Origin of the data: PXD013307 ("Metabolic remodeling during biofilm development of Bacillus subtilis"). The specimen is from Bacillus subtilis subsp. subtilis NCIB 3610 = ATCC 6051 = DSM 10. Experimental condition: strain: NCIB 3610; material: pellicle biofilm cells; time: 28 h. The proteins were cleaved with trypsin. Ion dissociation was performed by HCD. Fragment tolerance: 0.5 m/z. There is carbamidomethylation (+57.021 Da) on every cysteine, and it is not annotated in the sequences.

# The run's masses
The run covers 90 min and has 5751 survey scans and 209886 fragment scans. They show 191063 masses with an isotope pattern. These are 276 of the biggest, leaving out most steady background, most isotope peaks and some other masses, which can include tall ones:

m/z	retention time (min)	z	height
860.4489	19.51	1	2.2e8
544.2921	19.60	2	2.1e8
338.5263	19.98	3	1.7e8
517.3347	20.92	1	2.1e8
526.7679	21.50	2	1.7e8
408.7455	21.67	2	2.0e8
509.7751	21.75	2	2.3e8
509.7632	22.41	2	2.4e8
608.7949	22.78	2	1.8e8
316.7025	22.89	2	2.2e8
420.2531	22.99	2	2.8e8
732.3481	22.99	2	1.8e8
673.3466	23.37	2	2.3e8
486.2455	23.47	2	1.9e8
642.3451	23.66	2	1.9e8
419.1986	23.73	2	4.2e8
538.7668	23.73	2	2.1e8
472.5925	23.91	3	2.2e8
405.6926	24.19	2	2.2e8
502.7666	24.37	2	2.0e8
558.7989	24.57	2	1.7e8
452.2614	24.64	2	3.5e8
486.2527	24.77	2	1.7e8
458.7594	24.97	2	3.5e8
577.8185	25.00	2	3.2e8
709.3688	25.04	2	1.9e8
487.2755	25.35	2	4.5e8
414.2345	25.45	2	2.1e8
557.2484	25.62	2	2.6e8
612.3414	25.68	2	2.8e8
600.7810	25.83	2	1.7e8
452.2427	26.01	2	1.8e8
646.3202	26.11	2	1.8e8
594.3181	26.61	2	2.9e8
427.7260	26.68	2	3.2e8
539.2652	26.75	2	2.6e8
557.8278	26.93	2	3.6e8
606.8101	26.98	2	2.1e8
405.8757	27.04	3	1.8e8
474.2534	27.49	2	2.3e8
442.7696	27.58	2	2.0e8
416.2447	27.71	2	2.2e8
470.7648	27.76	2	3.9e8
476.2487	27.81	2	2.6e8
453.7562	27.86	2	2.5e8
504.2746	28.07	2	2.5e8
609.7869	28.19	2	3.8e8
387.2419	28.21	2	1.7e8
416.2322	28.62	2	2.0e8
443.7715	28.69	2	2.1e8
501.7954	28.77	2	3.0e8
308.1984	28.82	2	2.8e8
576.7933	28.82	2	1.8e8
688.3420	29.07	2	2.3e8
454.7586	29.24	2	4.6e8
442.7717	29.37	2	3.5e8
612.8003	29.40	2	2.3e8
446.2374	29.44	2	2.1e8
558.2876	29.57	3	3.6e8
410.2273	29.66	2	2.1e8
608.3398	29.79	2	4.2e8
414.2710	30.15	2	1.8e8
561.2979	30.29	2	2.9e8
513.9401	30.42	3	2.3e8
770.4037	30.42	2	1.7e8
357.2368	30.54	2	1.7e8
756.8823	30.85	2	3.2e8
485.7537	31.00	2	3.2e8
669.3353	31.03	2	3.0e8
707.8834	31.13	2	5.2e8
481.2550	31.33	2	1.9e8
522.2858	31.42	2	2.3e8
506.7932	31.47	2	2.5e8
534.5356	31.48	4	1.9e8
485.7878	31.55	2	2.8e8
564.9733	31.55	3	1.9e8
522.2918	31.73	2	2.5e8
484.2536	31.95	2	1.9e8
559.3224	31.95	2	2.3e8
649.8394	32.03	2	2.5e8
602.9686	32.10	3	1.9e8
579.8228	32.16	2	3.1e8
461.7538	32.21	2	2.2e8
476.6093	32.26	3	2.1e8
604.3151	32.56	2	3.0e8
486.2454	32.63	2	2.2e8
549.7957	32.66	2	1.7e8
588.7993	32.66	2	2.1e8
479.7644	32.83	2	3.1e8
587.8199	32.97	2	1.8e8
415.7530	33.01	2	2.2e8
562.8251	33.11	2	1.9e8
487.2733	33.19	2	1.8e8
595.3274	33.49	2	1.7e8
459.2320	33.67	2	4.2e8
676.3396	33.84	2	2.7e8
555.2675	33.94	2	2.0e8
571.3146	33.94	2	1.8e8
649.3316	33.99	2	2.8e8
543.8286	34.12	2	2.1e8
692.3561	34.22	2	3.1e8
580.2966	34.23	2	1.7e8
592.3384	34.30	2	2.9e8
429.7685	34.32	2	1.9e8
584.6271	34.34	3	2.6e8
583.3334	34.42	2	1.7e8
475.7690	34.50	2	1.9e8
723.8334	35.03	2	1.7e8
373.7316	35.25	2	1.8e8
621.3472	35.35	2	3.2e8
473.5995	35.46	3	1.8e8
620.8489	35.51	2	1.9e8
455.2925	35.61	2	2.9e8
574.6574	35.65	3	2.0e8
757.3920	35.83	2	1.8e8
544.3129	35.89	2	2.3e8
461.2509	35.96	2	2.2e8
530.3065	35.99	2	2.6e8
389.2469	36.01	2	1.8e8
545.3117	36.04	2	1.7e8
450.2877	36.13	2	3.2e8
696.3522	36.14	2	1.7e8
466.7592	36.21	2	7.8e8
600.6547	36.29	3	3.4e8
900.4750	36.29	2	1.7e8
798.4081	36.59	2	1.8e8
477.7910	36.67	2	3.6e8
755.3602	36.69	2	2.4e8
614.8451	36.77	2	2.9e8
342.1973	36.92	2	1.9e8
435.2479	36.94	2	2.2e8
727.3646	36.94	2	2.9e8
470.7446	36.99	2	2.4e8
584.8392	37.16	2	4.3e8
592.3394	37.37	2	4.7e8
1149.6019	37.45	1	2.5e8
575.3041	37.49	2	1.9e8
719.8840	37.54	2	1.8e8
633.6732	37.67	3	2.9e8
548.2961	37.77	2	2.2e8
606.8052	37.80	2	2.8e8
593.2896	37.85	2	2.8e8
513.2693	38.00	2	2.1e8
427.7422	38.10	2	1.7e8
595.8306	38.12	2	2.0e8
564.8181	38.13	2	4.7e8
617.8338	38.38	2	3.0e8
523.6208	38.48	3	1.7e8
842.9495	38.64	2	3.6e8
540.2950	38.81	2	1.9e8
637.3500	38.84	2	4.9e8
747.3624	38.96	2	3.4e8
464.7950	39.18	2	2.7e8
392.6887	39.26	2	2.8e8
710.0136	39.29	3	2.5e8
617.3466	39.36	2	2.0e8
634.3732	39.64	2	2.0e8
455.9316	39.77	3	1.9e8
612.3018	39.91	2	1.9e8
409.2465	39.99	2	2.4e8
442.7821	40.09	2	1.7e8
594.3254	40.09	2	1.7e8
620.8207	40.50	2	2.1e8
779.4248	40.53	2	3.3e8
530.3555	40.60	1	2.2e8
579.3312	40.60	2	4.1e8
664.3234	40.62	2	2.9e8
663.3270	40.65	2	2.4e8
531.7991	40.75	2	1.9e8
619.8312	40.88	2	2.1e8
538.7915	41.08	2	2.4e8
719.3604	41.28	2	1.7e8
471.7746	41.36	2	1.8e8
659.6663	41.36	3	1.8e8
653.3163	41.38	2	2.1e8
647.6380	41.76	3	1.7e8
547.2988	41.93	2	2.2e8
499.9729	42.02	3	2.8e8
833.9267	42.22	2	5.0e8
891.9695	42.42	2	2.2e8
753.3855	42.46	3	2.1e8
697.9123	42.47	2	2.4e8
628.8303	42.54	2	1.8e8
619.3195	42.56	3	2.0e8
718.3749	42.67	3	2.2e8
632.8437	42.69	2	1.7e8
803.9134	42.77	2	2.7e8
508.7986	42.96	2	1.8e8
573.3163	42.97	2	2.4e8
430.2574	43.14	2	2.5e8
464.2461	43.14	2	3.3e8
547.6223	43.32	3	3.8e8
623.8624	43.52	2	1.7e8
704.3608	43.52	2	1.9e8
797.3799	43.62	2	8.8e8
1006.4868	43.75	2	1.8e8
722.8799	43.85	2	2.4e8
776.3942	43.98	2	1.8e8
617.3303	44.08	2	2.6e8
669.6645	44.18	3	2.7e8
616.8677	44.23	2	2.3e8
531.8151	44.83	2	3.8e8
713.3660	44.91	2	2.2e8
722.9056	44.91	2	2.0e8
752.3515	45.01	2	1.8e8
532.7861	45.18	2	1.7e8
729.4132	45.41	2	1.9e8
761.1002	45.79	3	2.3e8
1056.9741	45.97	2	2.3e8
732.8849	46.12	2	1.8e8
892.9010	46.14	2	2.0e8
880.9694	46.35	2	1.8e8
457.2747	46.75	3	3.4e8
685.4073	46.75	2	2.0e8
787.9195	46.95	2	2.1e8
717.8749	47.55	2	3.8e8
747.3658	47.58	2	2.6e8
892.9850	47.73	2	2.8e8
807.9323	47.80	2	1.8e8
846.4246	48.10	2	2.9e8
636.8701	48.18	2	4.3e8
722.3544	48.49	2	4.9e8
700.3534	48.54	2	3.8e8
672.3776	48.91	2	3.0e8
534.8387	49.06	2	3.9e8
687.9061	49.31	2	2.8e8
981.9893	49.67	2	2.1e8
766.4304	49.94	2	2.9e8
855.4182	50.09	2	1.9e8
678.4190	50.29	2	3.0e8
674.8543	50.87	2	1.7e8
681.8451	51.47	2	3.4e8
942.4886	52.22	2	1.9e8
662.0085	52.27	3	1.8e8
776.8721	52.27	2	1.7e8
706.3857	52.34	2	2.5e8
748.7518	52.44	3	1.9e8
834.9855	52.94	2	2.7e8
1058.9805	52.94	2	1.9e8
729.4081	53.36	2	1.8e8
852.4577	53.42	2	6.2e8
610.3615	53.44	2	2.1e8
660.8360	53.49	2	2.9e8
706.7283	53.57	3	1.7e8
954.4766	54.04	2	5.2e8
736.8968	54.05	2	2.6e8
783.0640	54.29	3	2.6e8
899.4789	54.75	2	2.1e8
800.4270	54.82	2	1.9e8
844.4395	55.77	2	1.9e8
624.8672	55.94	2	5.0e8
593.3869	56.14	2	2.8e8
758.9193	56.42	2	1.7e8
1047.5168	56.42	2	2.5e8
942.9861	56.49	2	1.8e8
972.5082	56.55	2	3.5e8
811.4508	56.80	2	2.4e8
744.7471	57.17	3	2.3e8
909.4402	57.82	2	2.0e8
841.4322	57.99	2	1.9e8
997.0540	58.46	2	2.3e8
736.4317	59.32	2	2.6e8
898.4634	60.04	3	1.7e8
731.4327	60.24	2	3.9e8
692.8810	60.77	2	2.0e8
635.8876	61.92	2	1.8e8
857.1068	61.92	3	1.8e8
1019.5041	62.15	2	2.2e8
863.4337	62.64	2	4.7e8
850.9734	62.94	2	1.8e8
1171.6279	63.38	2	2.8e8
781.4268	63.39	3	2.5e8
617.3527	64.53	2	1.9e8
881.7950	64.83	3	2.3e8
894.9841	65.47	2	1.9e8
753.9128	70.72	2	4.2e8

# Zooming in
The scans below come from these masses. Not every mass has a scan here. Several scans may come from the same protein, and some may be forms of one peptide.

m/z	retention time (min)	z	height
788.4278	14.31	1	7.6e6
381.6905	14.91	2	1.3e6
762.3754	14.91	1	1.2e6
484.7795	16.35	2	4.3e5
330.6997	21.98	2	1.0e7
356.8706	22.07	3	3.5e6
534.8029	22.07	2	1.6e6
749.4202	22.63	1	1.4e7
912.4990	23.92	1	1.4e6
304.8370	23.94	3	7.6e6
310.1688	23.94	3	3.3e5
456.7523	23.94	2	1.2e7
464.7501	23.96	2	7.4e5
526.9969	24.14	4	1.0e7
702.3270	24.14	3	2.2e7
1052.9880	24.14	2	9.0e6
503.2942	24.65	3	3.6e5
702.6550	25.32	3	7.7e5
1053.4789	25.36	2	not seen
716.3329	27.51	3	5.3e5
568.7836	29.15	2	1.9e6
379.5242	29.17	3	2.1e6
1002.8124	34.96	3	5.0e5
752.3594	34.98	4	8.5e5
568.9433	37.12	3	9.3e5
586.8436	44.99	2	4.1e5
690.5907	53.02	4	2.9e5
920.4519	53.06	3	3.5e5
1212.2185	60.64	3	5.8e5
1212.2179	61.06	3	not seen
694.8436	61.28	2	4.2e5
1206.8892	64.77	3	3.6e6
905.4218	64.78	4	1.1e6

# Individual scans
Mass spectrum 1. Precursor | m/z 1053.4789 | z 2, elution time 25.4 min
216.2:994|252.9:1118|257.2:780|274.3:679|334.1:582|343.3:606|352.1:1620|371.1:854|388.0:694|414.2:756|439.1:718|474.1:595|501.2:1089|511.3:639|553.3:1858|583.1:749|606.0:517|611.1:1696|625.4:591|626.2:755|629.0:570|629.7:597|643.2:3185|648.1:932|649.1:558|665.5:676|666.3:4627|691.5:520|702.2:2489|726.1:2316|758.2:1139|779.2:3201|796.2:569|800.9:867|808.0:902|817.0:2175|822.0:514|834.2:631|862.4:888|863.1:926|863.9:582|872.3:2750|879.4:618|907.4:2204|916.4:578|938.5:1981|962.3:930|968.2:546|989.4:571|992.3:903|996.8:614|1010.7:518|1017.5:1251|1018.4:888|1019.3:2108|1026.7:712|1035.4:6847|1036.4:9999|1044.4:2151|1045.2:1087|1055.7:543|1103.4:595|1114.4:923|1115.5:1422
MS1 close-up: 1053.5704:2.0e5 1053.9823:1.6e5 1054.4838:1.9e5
Rank 1: SQEEHN[Deamidated]HEELNDQLQVR
How sure: 95%
From: Lysine--tRNA ligase (lysS, P37477)
Labelled peaks:
474.1	b4
583.1	a5
611.1	b5
626.2	y5-NH3
643.2	y5
726.1	b6
758.2	y6
817.0	y13²⁺
863.1	b7
872.3	y7
992.3	b8
1044.4	prec-H2O²⁺
1114.4	y9

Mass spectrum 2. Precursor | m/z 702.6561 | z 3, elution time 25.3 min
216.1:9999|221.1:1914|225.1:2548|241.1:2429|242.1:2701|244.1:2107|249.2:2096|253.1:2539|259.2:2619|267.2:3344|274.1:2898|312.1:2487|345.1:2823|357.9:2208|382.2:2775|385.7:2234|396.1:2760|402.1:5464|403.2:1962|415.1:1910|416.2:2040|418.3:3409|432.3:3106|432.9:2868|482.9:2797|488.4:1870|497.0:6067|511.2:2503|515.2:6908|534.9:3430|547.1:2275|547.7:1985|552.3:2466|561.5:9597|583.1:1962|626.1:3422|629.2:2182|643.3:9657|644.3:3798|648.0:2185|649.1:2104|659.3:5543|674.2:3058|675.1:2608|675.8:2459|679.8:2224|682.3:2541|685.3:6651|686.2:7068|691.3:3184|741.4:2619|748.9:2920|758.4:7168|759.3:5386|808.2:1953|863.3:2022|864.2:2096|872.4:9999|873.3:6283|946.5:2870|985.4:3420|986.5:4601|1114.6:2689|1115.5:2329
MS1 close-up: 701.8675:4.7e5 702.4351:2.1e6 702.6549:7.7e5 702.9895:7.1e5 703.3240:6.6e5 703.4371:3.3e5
Same neutral mass as scan 1, in a different charge state and at about the same time. Recurring here: that scan's b7, y5, y6, y7 and y9.
Rank 1: SQEEHN[Deamidated]HEELNDQLQVR
How sure: 70%
Also possible: SQEEHNHEELN[Deamidated]DQLQVR (5%); SQEEHNHEELNDQ[Deamidated]LQVR (5%); something unlisted (20%)
Same sequence; the site is what is uncertain.
From: Lysine--tRNA ligase (lysS, P37477)
Labelled peaks for the first candidate:
216.1	b2
274.1	y2
345.1	b3
402.1	y3
403.2	y3+i
432.3	b7²⁺
497.0	b8²⁺
515.2	y4
552.3	b9-H2O²⁺
561.5	b9²⁺
643.3	y5
644.3	y5+i
691.3	y11²⁺
748.9	y12²⁺
758.4	y6
863.3	b7
872.4	y7
873.3	y7+i
985.4	y8
1114.6	y9
1115.5	y9+i

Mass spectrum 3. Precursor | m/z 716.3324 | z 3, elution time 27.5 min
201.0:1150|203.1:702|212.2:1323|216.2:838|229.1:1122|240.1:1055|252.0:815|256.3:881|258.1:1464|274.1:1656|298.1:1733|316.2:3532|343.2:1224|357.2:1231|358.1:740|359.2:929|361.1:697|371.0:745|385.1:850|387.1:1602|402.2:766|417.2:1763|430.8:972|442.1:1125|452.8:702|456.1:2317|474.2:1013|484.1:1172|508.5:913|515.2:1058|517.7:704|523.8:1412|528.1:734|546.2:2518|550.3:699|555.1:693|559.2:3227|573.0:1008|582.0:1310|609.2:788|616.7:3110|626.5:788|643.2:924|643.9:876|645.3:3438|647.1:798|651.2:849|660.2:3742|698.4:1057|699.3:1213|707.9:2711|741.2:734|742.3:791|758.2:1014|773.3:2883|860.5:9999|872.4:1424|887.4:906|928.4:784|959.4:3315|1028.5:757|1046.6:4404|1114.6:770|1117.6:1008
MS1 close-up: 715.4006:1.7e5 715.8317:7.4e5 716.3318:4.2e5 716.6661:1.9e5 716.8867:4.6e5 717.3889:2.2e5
Compared with scan 1, the neutral mass is about 41.03 Da heavier. Recurring here: that scan's y5, y6, y7 and y9.
Rank 1: [Acetyl]-SQEEHNHEELNDQLQVR
How sure: 99%
From: Lysine--tRNA ligase (lysS, P37477)
Labelled peaks:
240.1	b2-H2O
258.1	b2
274.1	y2
359.2	a3
385.1	y3-NH3
387.1	b3
402.2	y3
452.8	b7²⁺
515.2	y4
517.7	b8²⁺
582.0	b9²⁺
626.5	y5-NH3
643.2	y5
741.2	y6-NH3
758.2	y6
872.4	y7
928.4	b15-H2O²⁺
1114.6	y9

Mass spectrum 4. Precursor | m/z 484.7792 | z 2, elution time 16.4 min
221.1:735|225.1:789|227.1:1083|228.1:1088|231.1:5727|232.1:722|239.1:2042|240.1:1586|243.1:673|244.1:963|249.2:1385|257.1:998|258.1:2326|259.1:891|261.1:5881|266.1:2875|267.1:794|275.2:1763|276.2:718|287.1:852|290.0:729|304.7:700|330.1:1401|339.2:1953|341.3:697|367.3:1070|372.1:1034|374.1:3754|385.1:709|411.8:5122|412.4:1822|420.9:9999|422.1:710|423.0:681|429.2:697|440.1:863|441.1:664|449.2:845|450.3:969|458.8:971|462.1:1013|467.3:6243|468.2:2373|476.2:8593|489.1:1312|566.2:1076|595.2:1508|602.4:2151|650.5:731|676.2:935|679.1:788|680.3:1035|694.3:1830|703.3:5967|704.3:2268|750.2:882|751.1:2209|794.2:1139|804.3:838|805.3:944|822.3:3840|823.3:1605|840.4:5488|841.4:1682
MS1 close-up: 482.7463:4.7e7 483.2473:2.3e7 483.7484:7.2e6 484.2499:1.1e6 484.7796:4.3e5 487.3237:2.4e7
Rank 1: KHTIDVQK
How sure: 99%
From: Uncharacterized protein YjcS (yjcS, O31641)
Labelled peaks:
249.2	b2-NH3
257.1	y2-H2O
258.1	y2-NH3
266.1	b2
275.2	y2
339.2	a3
367.3	b3
374.1	y3
411.8	b7²⁺ or y7-H2O²⁺
420.9	y7²⁺
462.1	b4-H2O
489.1	y4
595.2	b5
602.4	y5
694.3	b6
703.3	y6
704.3	y6+i
804.3	b7-H2O
805.3	b7-NH3
822.3	b7
823.3	b7+i
840.4	y7
841.4	y7+i

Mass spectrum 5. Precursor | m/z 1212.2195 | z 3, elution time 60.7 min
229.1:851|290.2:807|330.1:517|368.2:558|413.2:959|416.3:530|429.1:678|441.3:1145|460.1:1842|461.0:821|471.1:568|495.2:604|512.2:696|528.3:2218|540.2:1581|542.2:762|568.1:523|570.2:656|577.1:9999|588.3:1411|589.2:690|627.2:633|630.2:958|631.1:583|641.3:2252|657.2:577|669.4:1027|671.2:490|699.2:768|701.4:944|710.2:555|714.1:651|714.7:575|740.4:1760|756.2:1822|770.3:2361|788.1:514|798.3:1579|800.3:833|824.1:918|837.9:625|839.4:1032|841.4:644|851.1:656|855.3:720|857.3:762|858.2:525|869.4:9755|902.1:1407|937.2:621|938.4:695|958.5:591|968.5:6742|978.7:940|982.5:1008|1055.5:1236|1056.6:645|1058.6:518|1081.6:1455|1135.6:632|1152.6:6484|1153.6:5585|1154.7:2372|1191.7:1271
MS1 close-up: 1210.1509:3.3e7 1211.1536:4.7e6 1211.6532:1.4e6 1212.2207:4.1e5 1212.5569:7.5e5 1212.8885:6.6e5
Rank 1: EAGNDEAHLMDEDFVEALEYGM[Oxidation]PPTGGLGIGIDR
How sure: 70%
Also possible: EAGNDEAHLM[Oxidation]DEDFVEALEYGMPPTGGLGIGIDR (15%)
Same sequence; the site is what is uncertain.
From: Lysine--tRNA ligase (lysS, P37477)
Labelled peaks for the first candidate:
290.2	y2
460.1	y4
528.3	y11²⁺
577.1	y12²⁺
588.3	a6
630.2	y6
800.3	y8
824.1	b8
839.4	y9-H2O
857.3	y9
858.2	y9+i
902.1	b16²⁺
958.5	y10
1055.5	y11
1056.6	y11+i
1058.6	b19²⁺
1135.6	y12-NH3
1152.6	y12
1153.6	y12+i

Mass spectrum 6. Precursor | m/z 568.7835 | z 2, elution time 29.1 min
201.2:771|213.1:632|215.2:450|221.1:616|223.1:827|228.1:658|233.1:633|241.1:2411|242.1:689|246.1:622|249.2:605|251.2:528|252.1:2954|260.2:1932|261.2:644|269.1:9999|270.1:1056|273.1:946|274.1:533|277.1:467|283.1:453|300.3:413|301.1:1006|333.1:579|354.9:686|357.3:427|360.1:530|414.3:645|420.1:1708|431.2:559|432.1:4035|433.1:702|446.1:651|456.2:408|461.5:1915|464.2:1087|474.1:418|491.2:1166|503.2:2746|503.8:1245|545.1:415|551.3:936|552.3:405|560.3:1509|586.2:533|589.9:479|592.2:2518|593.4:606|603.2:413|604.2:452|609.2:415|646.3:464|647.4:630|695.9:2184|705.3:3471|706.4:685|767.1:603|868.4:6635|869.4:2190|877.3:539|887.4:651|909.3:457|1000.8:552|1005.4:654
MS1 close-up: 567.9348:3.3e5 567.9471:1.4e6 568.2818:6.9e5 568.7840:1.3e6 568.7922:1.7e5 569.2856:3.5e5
Rank 1: MHYITACLK
How sure: 99%
From: Uncharacterized protein YjcS (yjcS, O31641)
Labelled peaks:
241.1	a2
246.1	y4²⁺
251.2	b2-H2O
252.1	b2-NH3
260.2	y2
269.1	b2
273.1	b4²⁺
420.1	y3
432.1	b3
433.1	b3+i
474.1	y4-NH3
491.2	y4
503.2	y8²⁺
592.2	y5
593.4	y5+i
646.3	b5
705.3	y6
706.4	y6+i
868.4	y7
869.4	y7+i
877.3	b7
1005.4	y8

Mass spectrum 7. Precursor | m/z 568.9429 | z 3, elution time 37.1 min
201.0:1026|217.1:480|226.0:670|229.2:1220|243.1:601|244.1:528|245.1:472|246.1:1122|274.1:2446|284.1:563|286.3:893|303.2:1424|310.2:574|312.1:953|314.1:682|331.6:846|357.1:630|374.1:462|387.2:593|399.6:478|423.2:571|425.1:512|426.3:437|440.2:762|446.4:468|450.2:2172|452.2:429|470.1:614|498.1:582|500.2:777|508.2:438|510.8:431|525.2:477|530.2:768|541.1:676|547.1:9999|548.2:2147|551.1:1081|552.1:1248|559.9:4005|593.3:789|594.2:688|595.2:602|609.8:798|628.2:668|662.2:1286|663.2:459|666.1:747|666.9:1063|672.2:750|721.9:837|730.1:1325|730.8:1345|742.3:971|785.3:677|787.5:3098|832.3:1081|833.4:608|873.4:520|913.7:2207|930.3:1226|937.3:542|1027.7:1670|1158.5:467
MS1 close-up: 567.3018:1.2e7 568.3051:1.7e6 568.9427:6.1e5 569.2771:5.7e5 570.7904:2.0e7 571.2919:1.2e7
Rank 1: MNQLRDN[Deamidated]GIDPFGAR
How sure: 75%
Also possible: MNQLR[Deamidated]DNGIDPFGAR (15%)
Same sequence; the site is what is uncertain.
From: Lysine--tRNA ligase (lysS, P37477)
Labelled peaks for the first candidate:
246.1	y2
274.1	y5²⁺
303.2	y3
331.6	y6²⁺
357.1	b3-NH3
374.1	b3
450.2	y4
470.1	b4-NH3
530.2	y5-NH3
547.1	y5
548.2	y5+i
609.8	y11²⁺
628.2	b11²⁺
662.2	y6
663.2	y6+i
730.8	y13²⁺ or b13²⁺
787.5	y14²⁺
832.3	y8
833.4	y8+i
873.4	b7
930.3	b8
1158.5	b10

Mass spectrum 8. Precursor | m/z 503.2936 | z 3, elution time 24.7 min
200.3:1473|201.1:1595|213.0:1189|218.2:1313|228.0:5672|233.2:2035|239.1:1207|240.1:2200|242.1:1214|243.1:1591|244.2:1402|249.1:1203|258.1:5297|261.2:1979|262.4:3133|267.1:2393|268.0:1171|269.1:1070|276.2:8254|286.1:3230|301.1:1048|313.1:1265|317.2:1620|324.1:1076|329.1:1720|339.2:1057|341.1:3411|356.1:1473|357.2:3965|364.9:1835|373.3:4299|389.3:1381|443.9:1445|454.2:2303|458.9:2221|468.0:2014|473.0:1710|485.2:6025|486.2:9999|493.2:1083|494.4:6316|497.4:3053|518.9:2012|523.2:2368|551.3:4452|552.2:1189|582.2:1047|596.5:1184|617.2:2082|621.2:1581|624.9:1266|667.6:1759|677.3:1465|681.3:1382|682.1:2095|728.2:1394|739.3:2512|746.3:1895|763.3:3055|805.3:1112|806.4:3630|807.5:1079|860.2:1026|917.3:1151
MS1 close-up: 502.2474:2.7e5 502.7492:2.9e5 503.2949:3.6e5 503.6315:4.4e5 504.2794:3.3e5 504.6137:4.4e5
Rank 1: ALRPLPDKYHGLK
How sure: 90%
From: Lysine--tRNA ligase (lysS, P37477)
Labelled peaks:
242.1	y2-H2O
243.1	y2-NH3
276.2	b5²⁺
313.1	a3
317.2	y3
324.1	b3-NH3
341.1	b3
373.3	y6²⁺
454.2	y4
497.4	prec-H2O³⁺
551.3	b5
552.2	b5+i
596.5	b10²⁺
617.2	y5
624.9	b11²⁺
681.3	b12²⁺
763.3	b7

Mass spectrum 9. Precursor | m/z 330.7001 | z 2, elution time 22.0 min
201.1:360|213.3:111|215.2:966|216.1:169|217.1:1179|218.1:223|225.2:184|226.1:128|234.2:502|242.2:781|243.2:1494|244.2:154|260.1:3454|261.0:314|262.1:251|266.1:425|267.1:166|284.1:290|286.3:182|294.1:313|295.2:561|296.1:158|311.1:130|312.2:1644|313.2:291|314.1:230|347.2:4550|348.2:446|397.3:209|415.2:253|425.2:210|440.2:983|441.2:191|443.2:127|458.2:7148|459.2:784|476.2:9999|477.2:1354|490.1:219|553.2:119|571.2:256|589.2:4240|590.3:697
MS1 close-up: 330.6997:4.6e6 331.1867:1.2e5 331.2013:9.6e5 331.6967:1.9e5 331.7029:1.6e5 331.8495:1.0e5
Rank 1: unassigned

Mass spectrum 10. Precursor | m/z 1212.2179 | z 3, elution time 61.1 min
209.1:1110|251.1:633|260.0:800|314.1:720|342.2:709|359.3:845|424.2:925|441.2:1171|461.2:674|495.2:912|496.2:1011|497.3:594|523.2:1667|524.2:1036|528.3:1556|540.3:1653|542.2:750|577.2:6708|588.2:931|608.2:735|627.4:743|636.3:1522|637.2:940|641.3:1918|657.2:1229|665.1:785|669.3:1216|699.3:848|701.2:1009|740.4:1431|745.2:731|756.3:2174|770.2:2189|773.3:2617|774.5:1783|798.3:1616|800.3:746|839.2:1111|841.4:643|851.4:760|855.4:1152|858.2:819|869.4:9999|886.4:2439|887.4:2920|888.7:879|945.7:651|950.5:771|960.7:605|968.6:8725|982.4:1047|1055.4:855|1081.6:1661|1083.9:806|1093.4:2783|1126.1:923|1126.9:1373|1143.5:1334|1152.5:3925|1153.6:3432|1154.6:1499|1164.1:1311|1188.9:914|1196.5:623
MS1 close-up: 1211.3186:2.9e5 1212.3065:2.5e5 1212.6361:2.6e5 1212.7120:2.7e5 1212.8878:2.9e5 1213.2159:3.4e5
Rank 1: EAGNDEAHLM[Oxidation]DEDFVEALEYGMPPTGGLGIGIDR
How sure: 45%
Also possible: EAGNDEAHLMDEDFVEALEYGM[Oxidation]PPTGGLGIGIDR (10%); something unlisted (45%)
Same sequence; the site is what is uncertain.
From: Lysine--tRNA ligase (lysS, P37477), if the peptide is right
Labelled peaks for the first candidate:
528.3	y11²⁺
577.2	y12²⁺
588.2	a6
669.3	b7-H2O
800.3	y8
945.7	b17²⁺
1055.4	y11
1126.9	y31³⁺
1152.5	y12
1153.6	y12+i

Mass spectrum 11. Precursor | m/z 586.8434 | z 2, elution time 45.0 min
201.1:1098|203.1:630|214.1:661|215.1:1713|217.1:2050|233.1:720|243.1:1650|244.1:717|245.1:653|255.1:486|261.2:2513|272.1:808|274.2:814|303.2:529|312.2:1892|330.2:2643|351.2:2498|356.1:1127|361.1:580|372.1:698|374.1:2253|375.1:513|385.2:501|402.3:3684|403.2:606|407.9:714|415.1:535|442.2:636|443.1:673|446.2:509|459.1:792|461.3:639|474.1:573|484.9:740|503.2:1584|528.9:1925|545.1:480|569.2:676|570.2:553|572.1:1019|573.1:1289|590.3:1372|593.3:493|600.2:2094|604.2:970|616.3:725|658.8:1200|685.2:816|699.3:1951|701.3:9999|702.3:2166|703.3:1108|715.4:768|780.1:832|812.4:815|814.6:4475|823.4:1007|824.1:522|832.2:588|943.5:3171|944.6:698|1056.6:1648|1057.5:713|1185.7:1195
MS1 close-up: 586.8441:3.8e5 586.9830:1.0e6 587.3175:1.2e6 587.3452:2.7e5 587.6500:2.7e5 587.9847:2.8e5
Rank 1: GGVFLVASAVPR
How sure: 90%
From: Uncharacterized protein YetN (yetN, O06490)
Labelled peaks:
214.1	b3
255.1	y2-NH3
272.1	y2
361.1	b4
442.2	y4
446.2	a5
474.1	b5
528.9	y5
545.1	a6
573.1	b6
600.2	y6
616.3	a7
699.3	y7
812.4	y8

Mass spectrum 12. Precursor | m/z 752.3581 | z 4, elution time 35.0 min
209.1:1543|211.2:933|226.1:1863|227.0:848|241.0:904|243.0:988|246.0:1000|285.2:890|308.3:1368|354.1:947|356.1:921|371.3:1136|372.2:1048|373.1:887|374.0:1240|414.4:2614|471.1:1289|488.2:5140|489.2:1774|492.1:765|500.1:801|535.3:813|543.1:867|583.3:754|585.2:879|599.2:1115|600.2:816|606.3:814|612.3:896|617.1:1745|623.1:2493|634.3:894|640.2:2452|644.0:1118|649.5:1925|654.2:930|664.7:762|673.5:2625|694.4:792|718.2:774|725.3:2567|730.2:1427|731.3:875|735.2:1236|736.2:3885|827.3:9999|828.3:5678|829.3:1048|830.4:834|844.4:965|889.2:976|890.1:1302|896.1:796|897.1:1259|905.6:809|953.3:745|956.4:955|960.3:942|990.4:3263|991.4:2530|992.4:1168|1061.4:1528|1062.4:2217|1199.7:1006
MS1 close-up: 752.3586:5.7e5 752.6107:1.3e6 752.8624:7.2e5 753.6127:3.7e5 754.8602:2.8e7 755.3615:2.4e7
Rank 1: KLEEETNKEEGCITFHAYPLEPSER
How sure: 99%
From: Uncharacterized protein YjcS (yjcS, O31641)
Labelled peaks:
354.1	b3-NH3
374.0	y3-NH3
471.1	y4-NH3
488.2	y4
489.2	y4+i
500.1	b4
599.2	y5-H2O
617.1	y5
730.2	y6 or b6
827.3	y7
828.3	y7+i
844.4	b7
953.3	y16²⁺
960.3	y24³⁺
990.4	y8
991.4	y8+i
1061.4	y9

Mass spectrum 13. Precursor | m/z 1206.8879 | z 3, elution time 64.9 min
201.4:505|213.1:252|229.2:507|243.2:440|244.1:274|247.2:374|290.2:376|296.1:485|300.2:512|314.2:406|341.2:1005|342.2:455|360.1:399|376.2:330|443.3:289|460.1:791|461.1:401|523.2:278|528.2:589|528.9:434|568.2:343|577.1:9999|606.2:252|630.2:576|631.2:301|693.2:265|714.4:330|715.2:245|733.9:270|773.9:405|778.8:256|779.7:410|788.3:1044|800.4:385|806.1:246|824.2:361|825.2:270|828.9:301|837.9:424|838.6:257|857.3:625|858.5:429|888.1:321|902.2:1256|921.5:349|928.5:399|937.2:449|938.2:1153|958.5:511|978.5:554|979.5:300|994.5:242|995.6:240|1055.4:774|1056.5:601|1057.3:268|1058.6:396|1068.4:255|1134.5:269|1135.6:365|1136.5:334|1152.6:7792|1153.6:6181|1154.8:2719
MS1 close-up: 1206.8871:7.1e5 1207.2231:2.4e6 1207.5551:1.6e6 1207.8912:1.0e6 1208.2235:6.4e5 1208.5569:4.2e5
Rank 1: EAGNDEAHLMDEDFVEALEYGMPPTGGLGIGIDR
How sure: 99%
From: Lysine--tRNA ligase (lysS, P37477)
Labelled peaks:
290.2	y2
460.1	y4
577.1	y12²⁺
630.2	y6
631.2	y6+i
788.3	b14²⁺
800.4	y8
824.2	b8
857.3	y9
858.5	y9+i
902.2	b16²⁺
958.5	y10
1055.4	y11
1056.5	y11+i
1068.4	b10
1152.6	y12
1153.6	y12+i

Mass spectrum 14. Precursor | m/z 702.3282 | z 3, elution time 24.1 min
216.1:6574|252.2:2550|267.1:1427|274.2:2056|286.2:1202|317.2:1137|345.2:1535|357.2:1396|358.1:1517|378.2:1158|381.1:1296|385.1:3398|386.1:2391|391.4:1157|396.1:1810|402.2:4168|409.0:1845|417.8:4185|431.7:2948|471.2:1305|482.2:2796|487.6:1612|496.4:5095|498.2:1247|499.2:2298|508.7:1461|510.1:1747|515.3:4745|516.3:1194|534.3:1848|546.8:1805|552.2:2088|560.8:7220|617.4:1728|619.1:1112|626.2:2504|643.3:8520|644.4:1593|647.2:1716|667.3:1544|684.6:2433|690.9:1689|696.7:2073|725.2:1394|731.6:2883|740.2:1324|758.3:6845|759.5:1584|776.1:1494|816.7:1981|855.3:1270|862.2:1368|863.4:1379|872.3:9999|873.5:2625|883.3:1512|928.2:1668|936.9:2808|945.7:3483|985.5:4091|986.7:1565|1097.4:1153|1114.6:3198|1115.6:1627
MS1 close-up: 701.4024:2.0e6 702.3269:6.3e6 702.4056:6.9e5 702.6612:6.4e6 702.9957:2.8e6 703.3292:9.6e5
Compared with scan 1, the neutral mass is about 0.98 Da lighter. Shared peaks include that scan's y5, y6, y7, y9 and y13²⁺.
Rank 1: SQEEHNHEELNDQLQVR
How sure: 99%
From: Lysine--tRNA ligase (lysS, P37477)
Labelled peaks:
216.1	b2
274.2	y2
317.2	a3
345.2	b3
402.2	y3
431.7	b7²⁺
496.4	b8²⁺
515.3	y4
516.3	y4+i
560.8	b9²⁺
617.4	b10²⁺
643.3	y5
644.4	y5+i
690.9	y11²⁺
725.2	b6
758.3	y6
759.5	y6+i
816.7	y13²⁺
862.2	b7
872.3	y7
873.5	y7+i
945.7	y15²⁺
985.5	y8
986.7	y8+i
1114.6	y9
1115.6	y9+i

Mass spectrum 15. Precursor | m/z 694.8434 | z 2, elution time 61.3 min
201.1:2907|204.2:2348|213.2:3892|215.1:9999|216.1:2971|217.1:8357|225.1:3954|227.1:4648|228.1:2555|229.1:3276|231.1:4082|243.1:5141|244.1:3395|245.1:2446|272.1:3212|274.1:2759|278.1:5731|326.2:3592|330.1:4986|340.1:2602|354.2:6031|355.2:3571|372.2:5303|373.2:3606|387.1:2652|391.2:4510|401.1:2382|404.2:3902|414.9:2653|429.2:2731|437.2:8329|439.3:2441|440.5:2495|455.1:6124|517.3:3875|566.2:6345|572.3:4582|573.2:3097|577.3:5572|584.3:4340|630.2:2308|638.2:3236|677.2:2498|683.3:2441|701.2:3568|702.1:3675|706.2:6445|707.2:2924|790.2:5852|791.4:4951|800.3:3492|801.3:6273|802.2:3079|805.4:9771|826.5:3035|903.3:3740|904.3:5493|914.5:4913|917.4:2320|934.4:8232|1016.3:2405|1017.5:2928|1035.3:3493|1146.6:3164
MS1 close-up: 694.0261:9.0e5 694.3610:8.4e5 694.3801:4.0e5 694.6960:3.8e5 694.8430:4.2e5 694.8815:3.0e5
Rank 1: [Gln->pyro-Glu]-QELTEVEWLMK
How sure: 99%
From: Uncharacterized protein YjcS (yjcS, O31641)
Labelled peaks:
278.1	y2
326.2	a3
354.2	b3
391.2	y3
437.2	b4-H2O
455.1	b4
577.3	y4
584.3	b5
683.3	b6
706.2	y5
707.2	y5+i
805.4	y6
917.4	y7-NH3
934.4	y7
1017.5	y8-H2O
1035.3	y8

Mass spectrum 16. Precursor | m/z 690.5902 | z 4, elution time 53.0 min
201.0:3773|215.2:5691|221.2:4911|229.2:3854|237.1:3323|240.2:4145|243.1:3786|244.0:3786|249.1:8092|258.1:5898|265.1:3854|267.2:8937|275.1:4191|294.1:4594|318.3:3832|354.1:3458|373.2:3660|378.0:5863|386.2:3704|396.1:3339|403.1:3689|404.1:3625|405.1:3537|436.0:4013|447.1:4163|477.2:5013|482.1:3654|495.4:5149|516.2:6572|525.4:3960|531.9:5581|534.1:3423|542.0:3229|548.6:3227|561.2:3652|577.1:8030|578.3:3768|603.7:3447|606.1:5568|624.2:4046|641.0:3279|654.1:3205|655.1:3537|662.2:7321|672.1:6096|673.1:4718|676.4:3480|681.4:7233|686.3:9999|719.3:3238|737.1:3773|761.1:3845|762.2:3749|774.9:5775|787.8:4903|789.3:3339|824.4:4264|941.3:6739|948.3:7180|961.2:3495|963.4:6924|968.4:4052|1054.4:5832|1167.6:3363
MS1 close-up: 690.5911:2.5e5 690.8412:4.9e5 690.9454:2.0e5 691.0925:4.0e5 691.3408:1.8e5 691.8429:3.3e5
Rank 1: EHEVEIKDSMTVGHIINEFFEQK
How sure: 99%
From: Lysine--tRNA ligase (lysS, P37477)
Labelled peaks:
267.2	b2
275.1	y2
396.1	b3
624.2	b5
681.4	y11²⁺
686.3	prec-H2O⁴⁺
941.3	y7
948.3	y16²⁺
1054.4	y8
1167.6	y9

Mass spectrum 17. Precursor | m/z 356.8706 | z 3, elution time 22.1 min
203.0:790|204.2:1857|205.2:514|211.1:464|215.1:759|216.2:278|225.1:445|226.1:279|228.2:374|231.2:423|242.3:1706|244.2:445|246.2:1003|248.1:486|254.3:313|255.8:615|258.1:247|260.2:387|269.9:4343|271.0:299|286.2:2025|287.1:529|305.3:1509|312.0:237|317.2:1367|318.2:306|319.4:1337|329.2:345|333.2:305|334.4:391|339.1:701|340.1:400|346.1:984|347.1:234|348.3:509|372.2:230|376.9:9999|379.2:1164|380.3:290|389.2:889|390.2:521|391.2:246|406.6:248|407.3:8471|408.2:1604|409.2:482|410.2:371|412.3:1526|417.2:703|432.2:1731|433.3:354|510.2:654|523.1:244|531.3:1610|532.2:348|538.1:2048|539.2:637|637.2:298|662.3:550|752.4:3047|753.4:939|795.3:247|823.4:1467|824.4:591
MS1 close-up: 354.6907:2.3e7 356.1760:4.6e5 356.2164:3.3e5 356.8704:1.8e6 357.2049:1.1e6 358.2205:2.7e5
Rank 1: RIHMVDAVK
How sure: 99%
From: Lysine--tRNA ligase (lysS, P37477)
Labelled peaks:
204.2	b3²⁺
228.2	y2-H2O
242.3	a2
246.2	y2
269.9	b4²⁺
317.2	y3
319.4	b5²⁺
376.9	b6²⁺
379.2	a3
389.2	b3-H2O
407.3	b3
408.2	b3+i
412.3	b7²⁺
432.2	y4
433.3	y4+i
531.3	y5
532.2	y5+i
538.1	b4
539.2	b4+i
662.3	y6
752.4	b6
753.4	b6+i
823.4	b7
824.4	b7+i

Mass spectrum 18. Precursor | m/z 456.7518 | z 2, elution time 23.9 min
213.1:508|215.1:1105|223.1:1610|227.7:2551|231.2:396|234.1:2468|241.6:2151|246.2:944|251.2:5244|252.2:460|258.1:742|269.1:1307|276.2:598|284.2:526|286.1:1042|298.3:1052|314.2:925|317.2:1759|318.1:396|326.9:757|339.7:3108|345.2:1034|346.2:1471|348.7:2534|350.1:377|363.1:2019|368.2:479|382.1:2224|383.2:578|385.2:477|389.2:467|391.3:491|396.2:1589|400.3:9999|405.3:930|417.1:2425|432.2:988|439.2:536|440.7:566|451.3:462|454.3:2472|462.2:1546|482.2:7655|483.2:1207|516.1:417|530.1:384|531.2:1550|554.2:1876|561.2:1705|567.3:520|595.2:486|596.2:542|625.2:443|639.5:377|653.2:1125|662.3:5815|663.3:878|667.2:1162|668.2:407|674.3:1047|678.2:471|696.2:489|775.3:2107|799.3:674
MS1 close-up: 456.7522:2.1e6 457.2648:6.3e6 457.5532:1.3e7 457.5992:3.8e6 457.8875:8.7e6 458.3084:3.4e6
Compared with scan 17, this peptide measures about 156.10 Da lighter. The peaks in common include that scan's y2, y3, y4, y5 and y6. Shifted by that mass: scan 17's b3 to 251.2 (b2 here), b4 to 382.1 (b3 here), b6 to 596.2 (b5 here), b7 to 667.2 (b6 here).
Rank 1: IHMVDAVK
How sure: 99%
From: Lysine--tRNA ligase (lysS, P37477)
Labelled peaks:
223.1	a2
246.2	y2
251.2	b2
317.2	y3
382.1	b3
383.2	b3+i
400.3	y7²⁺
432.2	y4
531.2	y5
596.2	b5
662.3	y6
663.3	y6+i
667.2	b6
668.2	b6+i
799.3	y7

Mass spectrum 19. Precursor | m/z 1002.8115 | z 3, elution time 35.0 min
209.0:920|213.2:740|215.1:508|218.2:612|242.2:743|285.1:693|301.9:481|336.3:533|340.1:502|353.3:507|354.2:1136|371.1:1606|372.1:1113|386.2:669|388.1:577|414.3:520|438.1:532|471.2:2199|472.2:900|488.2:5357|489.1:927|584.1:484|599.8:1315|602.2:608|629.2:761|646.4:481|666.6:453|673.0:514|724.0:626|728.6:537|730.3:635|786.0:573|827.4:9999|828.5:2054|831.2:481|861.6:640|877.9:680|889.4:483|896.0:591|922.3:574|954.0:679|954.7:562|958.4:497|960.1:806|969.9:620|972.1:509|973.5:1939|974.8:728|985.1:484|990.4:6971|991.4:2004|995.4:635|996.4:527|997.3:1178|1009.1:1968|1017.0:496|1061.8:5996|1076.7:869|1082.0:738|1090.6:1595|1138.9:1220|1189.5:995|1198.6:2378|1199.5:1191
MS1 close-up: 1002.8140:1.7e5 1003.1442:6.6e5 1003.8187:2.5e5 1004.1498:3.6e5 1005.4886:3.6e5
Same neutral mass as scan 12, at another charge and at about the same time. The peaks in common include scan 12's y4, y7, y8 and y24³⁺.
Rank 1: KLEEETNKEEGCITFHAYPLEPSER
How sure: 99%
From: Uncharacterized protein YjcS (yjcS, O31641)
Labelled peaks:
242.2	b2
354.2	b3-NH3
371.1	b3
471.2	y4-NH3
472.2	y4-NH3+i
488.2	y4
489.1	y4+i
599.8	y10²⁺
629.2	b5
827.4	y7
828.5	y7+i
960.1	y24³⁺
973.5	b16²⁺
990.4	y8
991.4	y8+i
1009.1	b17²⁺ or y17-H2O²⁺
1090.6	b18²⁺
1138.9	b19²⁺ or y19²⁺
1189.5	y20²⁺
1198.6	y10
1199.5	y10+i

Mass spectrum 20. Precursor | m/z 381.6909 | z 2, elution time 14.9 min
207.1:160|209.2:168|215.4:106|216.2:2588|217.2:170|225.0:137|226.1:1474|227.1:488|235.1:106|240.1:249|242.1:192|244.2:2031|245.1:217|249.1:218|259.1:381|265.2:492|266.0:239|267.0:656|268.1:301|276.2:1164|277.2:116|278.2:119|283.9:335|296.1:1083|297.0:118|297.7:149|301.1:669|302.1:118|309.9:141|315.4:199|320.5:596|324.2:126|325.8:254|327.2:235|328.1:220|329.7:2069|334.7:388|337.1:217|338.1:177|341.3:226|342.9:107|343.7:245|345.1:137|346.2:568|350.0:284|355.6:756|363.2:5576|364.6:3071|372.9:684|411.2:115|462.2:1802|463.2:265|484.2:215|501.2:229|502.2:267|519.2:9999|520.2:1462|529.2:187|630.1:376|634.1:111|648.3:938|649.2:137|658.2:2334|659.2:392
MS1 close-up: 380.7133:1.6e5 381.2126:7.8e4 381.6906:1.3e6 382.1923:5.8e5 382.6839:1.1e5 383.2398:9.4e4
Rank 1: NEGVSTR
How sure: 99%
From: Lysine--tRNA ligase (lysS, P37477)
Labelled peaks:
216.2	a2
226.1	b2-H2O
244.2	b2
259.1	y2-NH3
276.2	y2
301.1	b3
346.2	y3-NH3
363.2	y3
462.2	y4
463.2	y4+i
501.2	y5-H2O
519.2	y5
520.2	y5+i
648.3	y6
649.2	y6+i

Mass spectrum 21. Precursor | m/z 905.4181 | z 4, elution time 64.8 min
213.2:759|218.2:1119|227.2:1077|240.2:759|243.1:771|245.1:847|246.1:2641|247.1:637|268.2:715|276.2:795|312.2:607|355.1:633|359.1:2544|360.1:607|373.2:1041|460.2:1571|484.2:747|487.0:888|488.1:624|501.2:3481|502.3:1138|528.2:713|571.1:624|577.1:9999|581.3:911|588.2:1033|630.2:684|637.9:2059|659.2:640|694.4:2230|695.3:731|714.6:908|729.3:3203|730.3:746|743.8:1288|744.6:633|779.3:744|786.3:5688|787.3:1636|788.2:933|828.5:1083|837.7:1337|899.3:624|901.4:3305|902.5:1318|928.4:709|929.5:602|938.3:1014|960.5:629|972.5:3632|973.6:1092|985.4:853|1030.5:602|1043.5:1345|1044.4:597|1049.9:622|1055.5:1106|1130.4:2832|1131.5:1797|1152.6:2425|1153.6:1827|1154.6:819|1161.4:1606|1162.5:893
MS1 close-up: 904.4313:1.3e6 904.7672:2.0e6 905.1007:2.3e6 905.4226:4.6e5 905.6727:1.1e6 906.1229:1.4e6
Same neutral mass as scan 13, at another charge and at about the same time. Recurring here: scan 13's y4, y6, y11, y12 and y12²⁺.
Rank 1: EAGNDEAHLMDEDFVEALEYGMPPTGGLGIGIDR
How sure: 90%
From: Lysine--tRNA ligase (lysS, P37477)
Labelled peaks:
240.2	b3-H2O
355.1	b4-NH3
460.2	y4
487.0	b5
528.2	y11²⁺
577.1	y12²⁺
588.2	a6
630.2	y6
659.2	a7
714.6	b13²⁺
837.7	b15²⁺
928.4	b17-H2O²⁺
1055.5	y11
1152.6	y12
1153.6	y12+i

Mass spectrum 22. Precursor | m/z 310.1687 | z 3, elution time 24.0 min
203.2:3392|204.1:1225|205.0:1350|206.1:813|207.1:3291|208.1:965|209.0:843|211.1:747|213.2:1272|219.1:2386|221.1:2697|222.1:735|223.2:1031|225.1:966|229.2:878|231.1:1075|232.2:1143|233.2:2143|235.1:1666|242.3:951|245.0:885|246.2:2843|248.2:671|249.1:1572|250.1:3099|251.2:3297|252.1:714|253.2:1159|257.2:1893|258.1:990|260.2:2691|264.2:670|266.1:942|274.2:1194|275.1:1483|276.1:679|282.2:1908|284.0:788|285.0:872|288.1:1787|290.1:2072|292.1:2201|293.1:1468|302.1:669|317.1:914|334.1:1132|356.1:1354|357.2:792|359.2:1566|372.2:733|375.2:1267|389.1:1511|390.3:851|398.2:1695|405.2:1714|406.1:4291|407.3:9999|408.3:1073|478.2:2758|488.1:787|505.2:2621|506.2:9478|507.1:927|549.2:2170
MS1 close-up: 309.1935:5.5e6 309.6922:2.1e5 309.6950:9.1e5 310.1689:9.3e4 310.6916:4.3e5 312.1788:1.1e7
Against scan 18, this peptide measures about 16.00 Da heavier. The peaks in common include that scan's b2, y2 and y3. Moved by the same mass: that scan's b3 to 398.2.
Rank 1: IHM[Oxidation]VDAVK
How sure: 90%
From: Lysine--tRNA ligase (lysS, P37477)
Labelled peaks:
223.2	a2
246.2	y2
249.1	b4²⁺
251.2	b2
266.1	y5²⁺
317.1	y3
398.2	b3

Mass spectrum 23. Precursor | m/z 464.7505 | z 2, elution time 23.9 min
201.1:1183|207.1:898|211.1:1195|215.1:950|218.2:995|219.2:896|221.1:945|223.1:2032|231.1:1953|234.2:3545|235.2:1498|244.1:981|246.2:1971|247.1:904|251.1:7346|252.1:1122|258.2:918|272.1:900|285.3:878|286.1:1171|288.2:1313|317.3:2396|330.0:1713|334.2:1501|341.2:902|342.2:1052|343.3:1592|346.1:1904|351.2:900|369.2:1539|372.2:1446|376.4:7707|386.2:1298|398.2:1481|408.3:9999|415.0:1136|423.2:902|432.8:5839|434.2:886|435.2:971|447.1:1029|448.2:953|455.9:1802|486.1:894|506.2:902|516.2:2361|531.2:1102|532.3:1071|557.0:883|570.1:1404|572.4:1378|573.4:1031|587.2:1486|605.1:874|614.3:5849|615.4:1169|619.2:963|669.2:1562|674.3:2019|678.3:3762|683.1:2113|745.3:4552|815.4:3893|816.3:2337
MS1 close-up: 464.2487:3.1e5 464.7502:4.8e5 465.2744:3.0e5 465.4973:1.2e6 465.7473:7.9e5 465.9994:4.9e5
The same neutral mass as scan 22, in a different charge state and at about the same time. The peaks in common include scan 22's b2, b3, y2 and y3.
Rank 1: IHM[Oxidation]VDAVK
How sure: 98%
From: Lysine--tRNA ligase (lysS, P37477)
Labelled peaks:
223.1	a2
246.2	y2
251.1	b2
317.3	y3
398.2	b3
408.3	y7²⁺
455.9	prec-H2O²⁺
531.2	y5
678.3	y6
815.4	y7
816.3	y7+i

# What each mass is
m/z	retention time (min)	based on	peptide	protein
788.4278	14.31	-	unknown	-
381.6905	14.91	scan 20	NEGVSTR	lysS
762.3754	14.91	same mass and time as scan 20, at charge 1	NEGVSTR	lysS
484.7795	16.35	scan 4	KHTIDVQK	yjcS
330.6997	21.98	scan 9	unknown	-
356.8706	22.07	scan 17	RIHMVDAVK	lysS
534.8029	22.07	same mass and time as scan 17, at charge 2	RIHMVDAVK	lysS
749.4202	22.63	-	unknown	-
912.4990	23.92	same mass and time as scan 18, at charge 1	IHMVDAVK	lysS
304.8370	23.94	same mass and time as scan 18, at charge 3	IHMVDAVK	lysS
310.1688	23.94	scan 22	IHM[Oxidation]VDAVK	lysS
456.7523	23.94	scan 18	IHMVDAVK	lysS
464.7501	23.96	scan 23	IHM[Oxidation]VDAVK	lysS
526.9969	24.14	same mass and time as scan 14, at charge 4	SQEEHNHEELNDQLQVR	lysS
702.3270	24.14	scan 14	SQEEHNHEELNDQLQVR	lysS
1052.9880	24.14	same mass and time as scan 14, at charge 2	SQEEHNHEELNDQLQVR	lysS
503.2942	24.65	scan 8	ALRPLPDKYHGLK	lysS
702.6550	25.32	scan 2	SQEEHN[Deamidated]HEELNDQLQVR (site uncertain)	lysS
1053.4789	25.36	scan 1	SQEEHN[Deamidated]HEELNDQLQVR	lysS
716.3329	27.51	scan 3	[Acetyl]-SQEEHNHEELNDQLQVR	lysS
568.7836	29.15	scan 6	MHYITACLK	yjcS
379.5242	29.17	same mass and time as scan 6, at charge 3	MHYITACLK	yjcS
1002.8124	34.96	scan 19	KLEEETNKEEGCITFHAYPLEPSER	yjcS
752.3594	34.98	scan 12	KLEEETNKEEGCITFHAYPLEPSER	yjcS
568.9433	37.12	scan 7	MNQLRDN[Deamidated]GIDPFGAR (site uncertain)	lysS
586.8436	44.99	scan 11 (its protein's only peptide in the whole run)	GGVFLVASAVPR	yetN (rests on one peptide)
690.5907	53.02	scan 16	EHEVEIKDSMTVGHIINEFFEQK	lysS
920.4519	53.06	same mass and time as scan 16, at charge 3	EHEVEIKDSMTVGHIINEFFEQK	lysS
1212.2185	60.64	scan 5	EAGNDEAHLMDEDFVEALEYGM[Oxidation]PPTGGLGIGIDR (site uncertain)	lysS
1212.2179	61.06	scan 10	EAGNDEAHLM[Oxidation]DEDFVEALEYGMPPTGGLGIGIDR (only a guess)	lysS, if the peptide is right
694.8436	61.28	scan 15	[Gln->pyro-Glu]-QELTEVEWLMK	yjcS
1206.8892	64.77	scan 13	EAGNDEAHLMDEDFVEALEYGMPPTGGLGIGIDR	lysS
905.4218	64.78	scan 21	EAGNDEAHLMDEDFVEALEYGMPPTGGLGIGIDR	lysS

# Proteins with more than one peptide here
- Scans 1, 2, 3, 5, 7, 8, 13, 14, 16, 17, 18, 20, 21, 22 and 23: 8 peptides of Lysine--tRNA ligase (lysS, P37477). These scans cover residues 2-18, 22-36, 145-157, 260-266, 322-330, 352-374 and 443-476 of its 499 residues. Scan 10 may belong here too.
- Scans 4, 6, 12, 15 and 19: 4 peptides of Uncharacterized protein YjcS (yjcS, O31641). These scans cover residues 13-21, 37-61 and 82-100 of its 105 residues.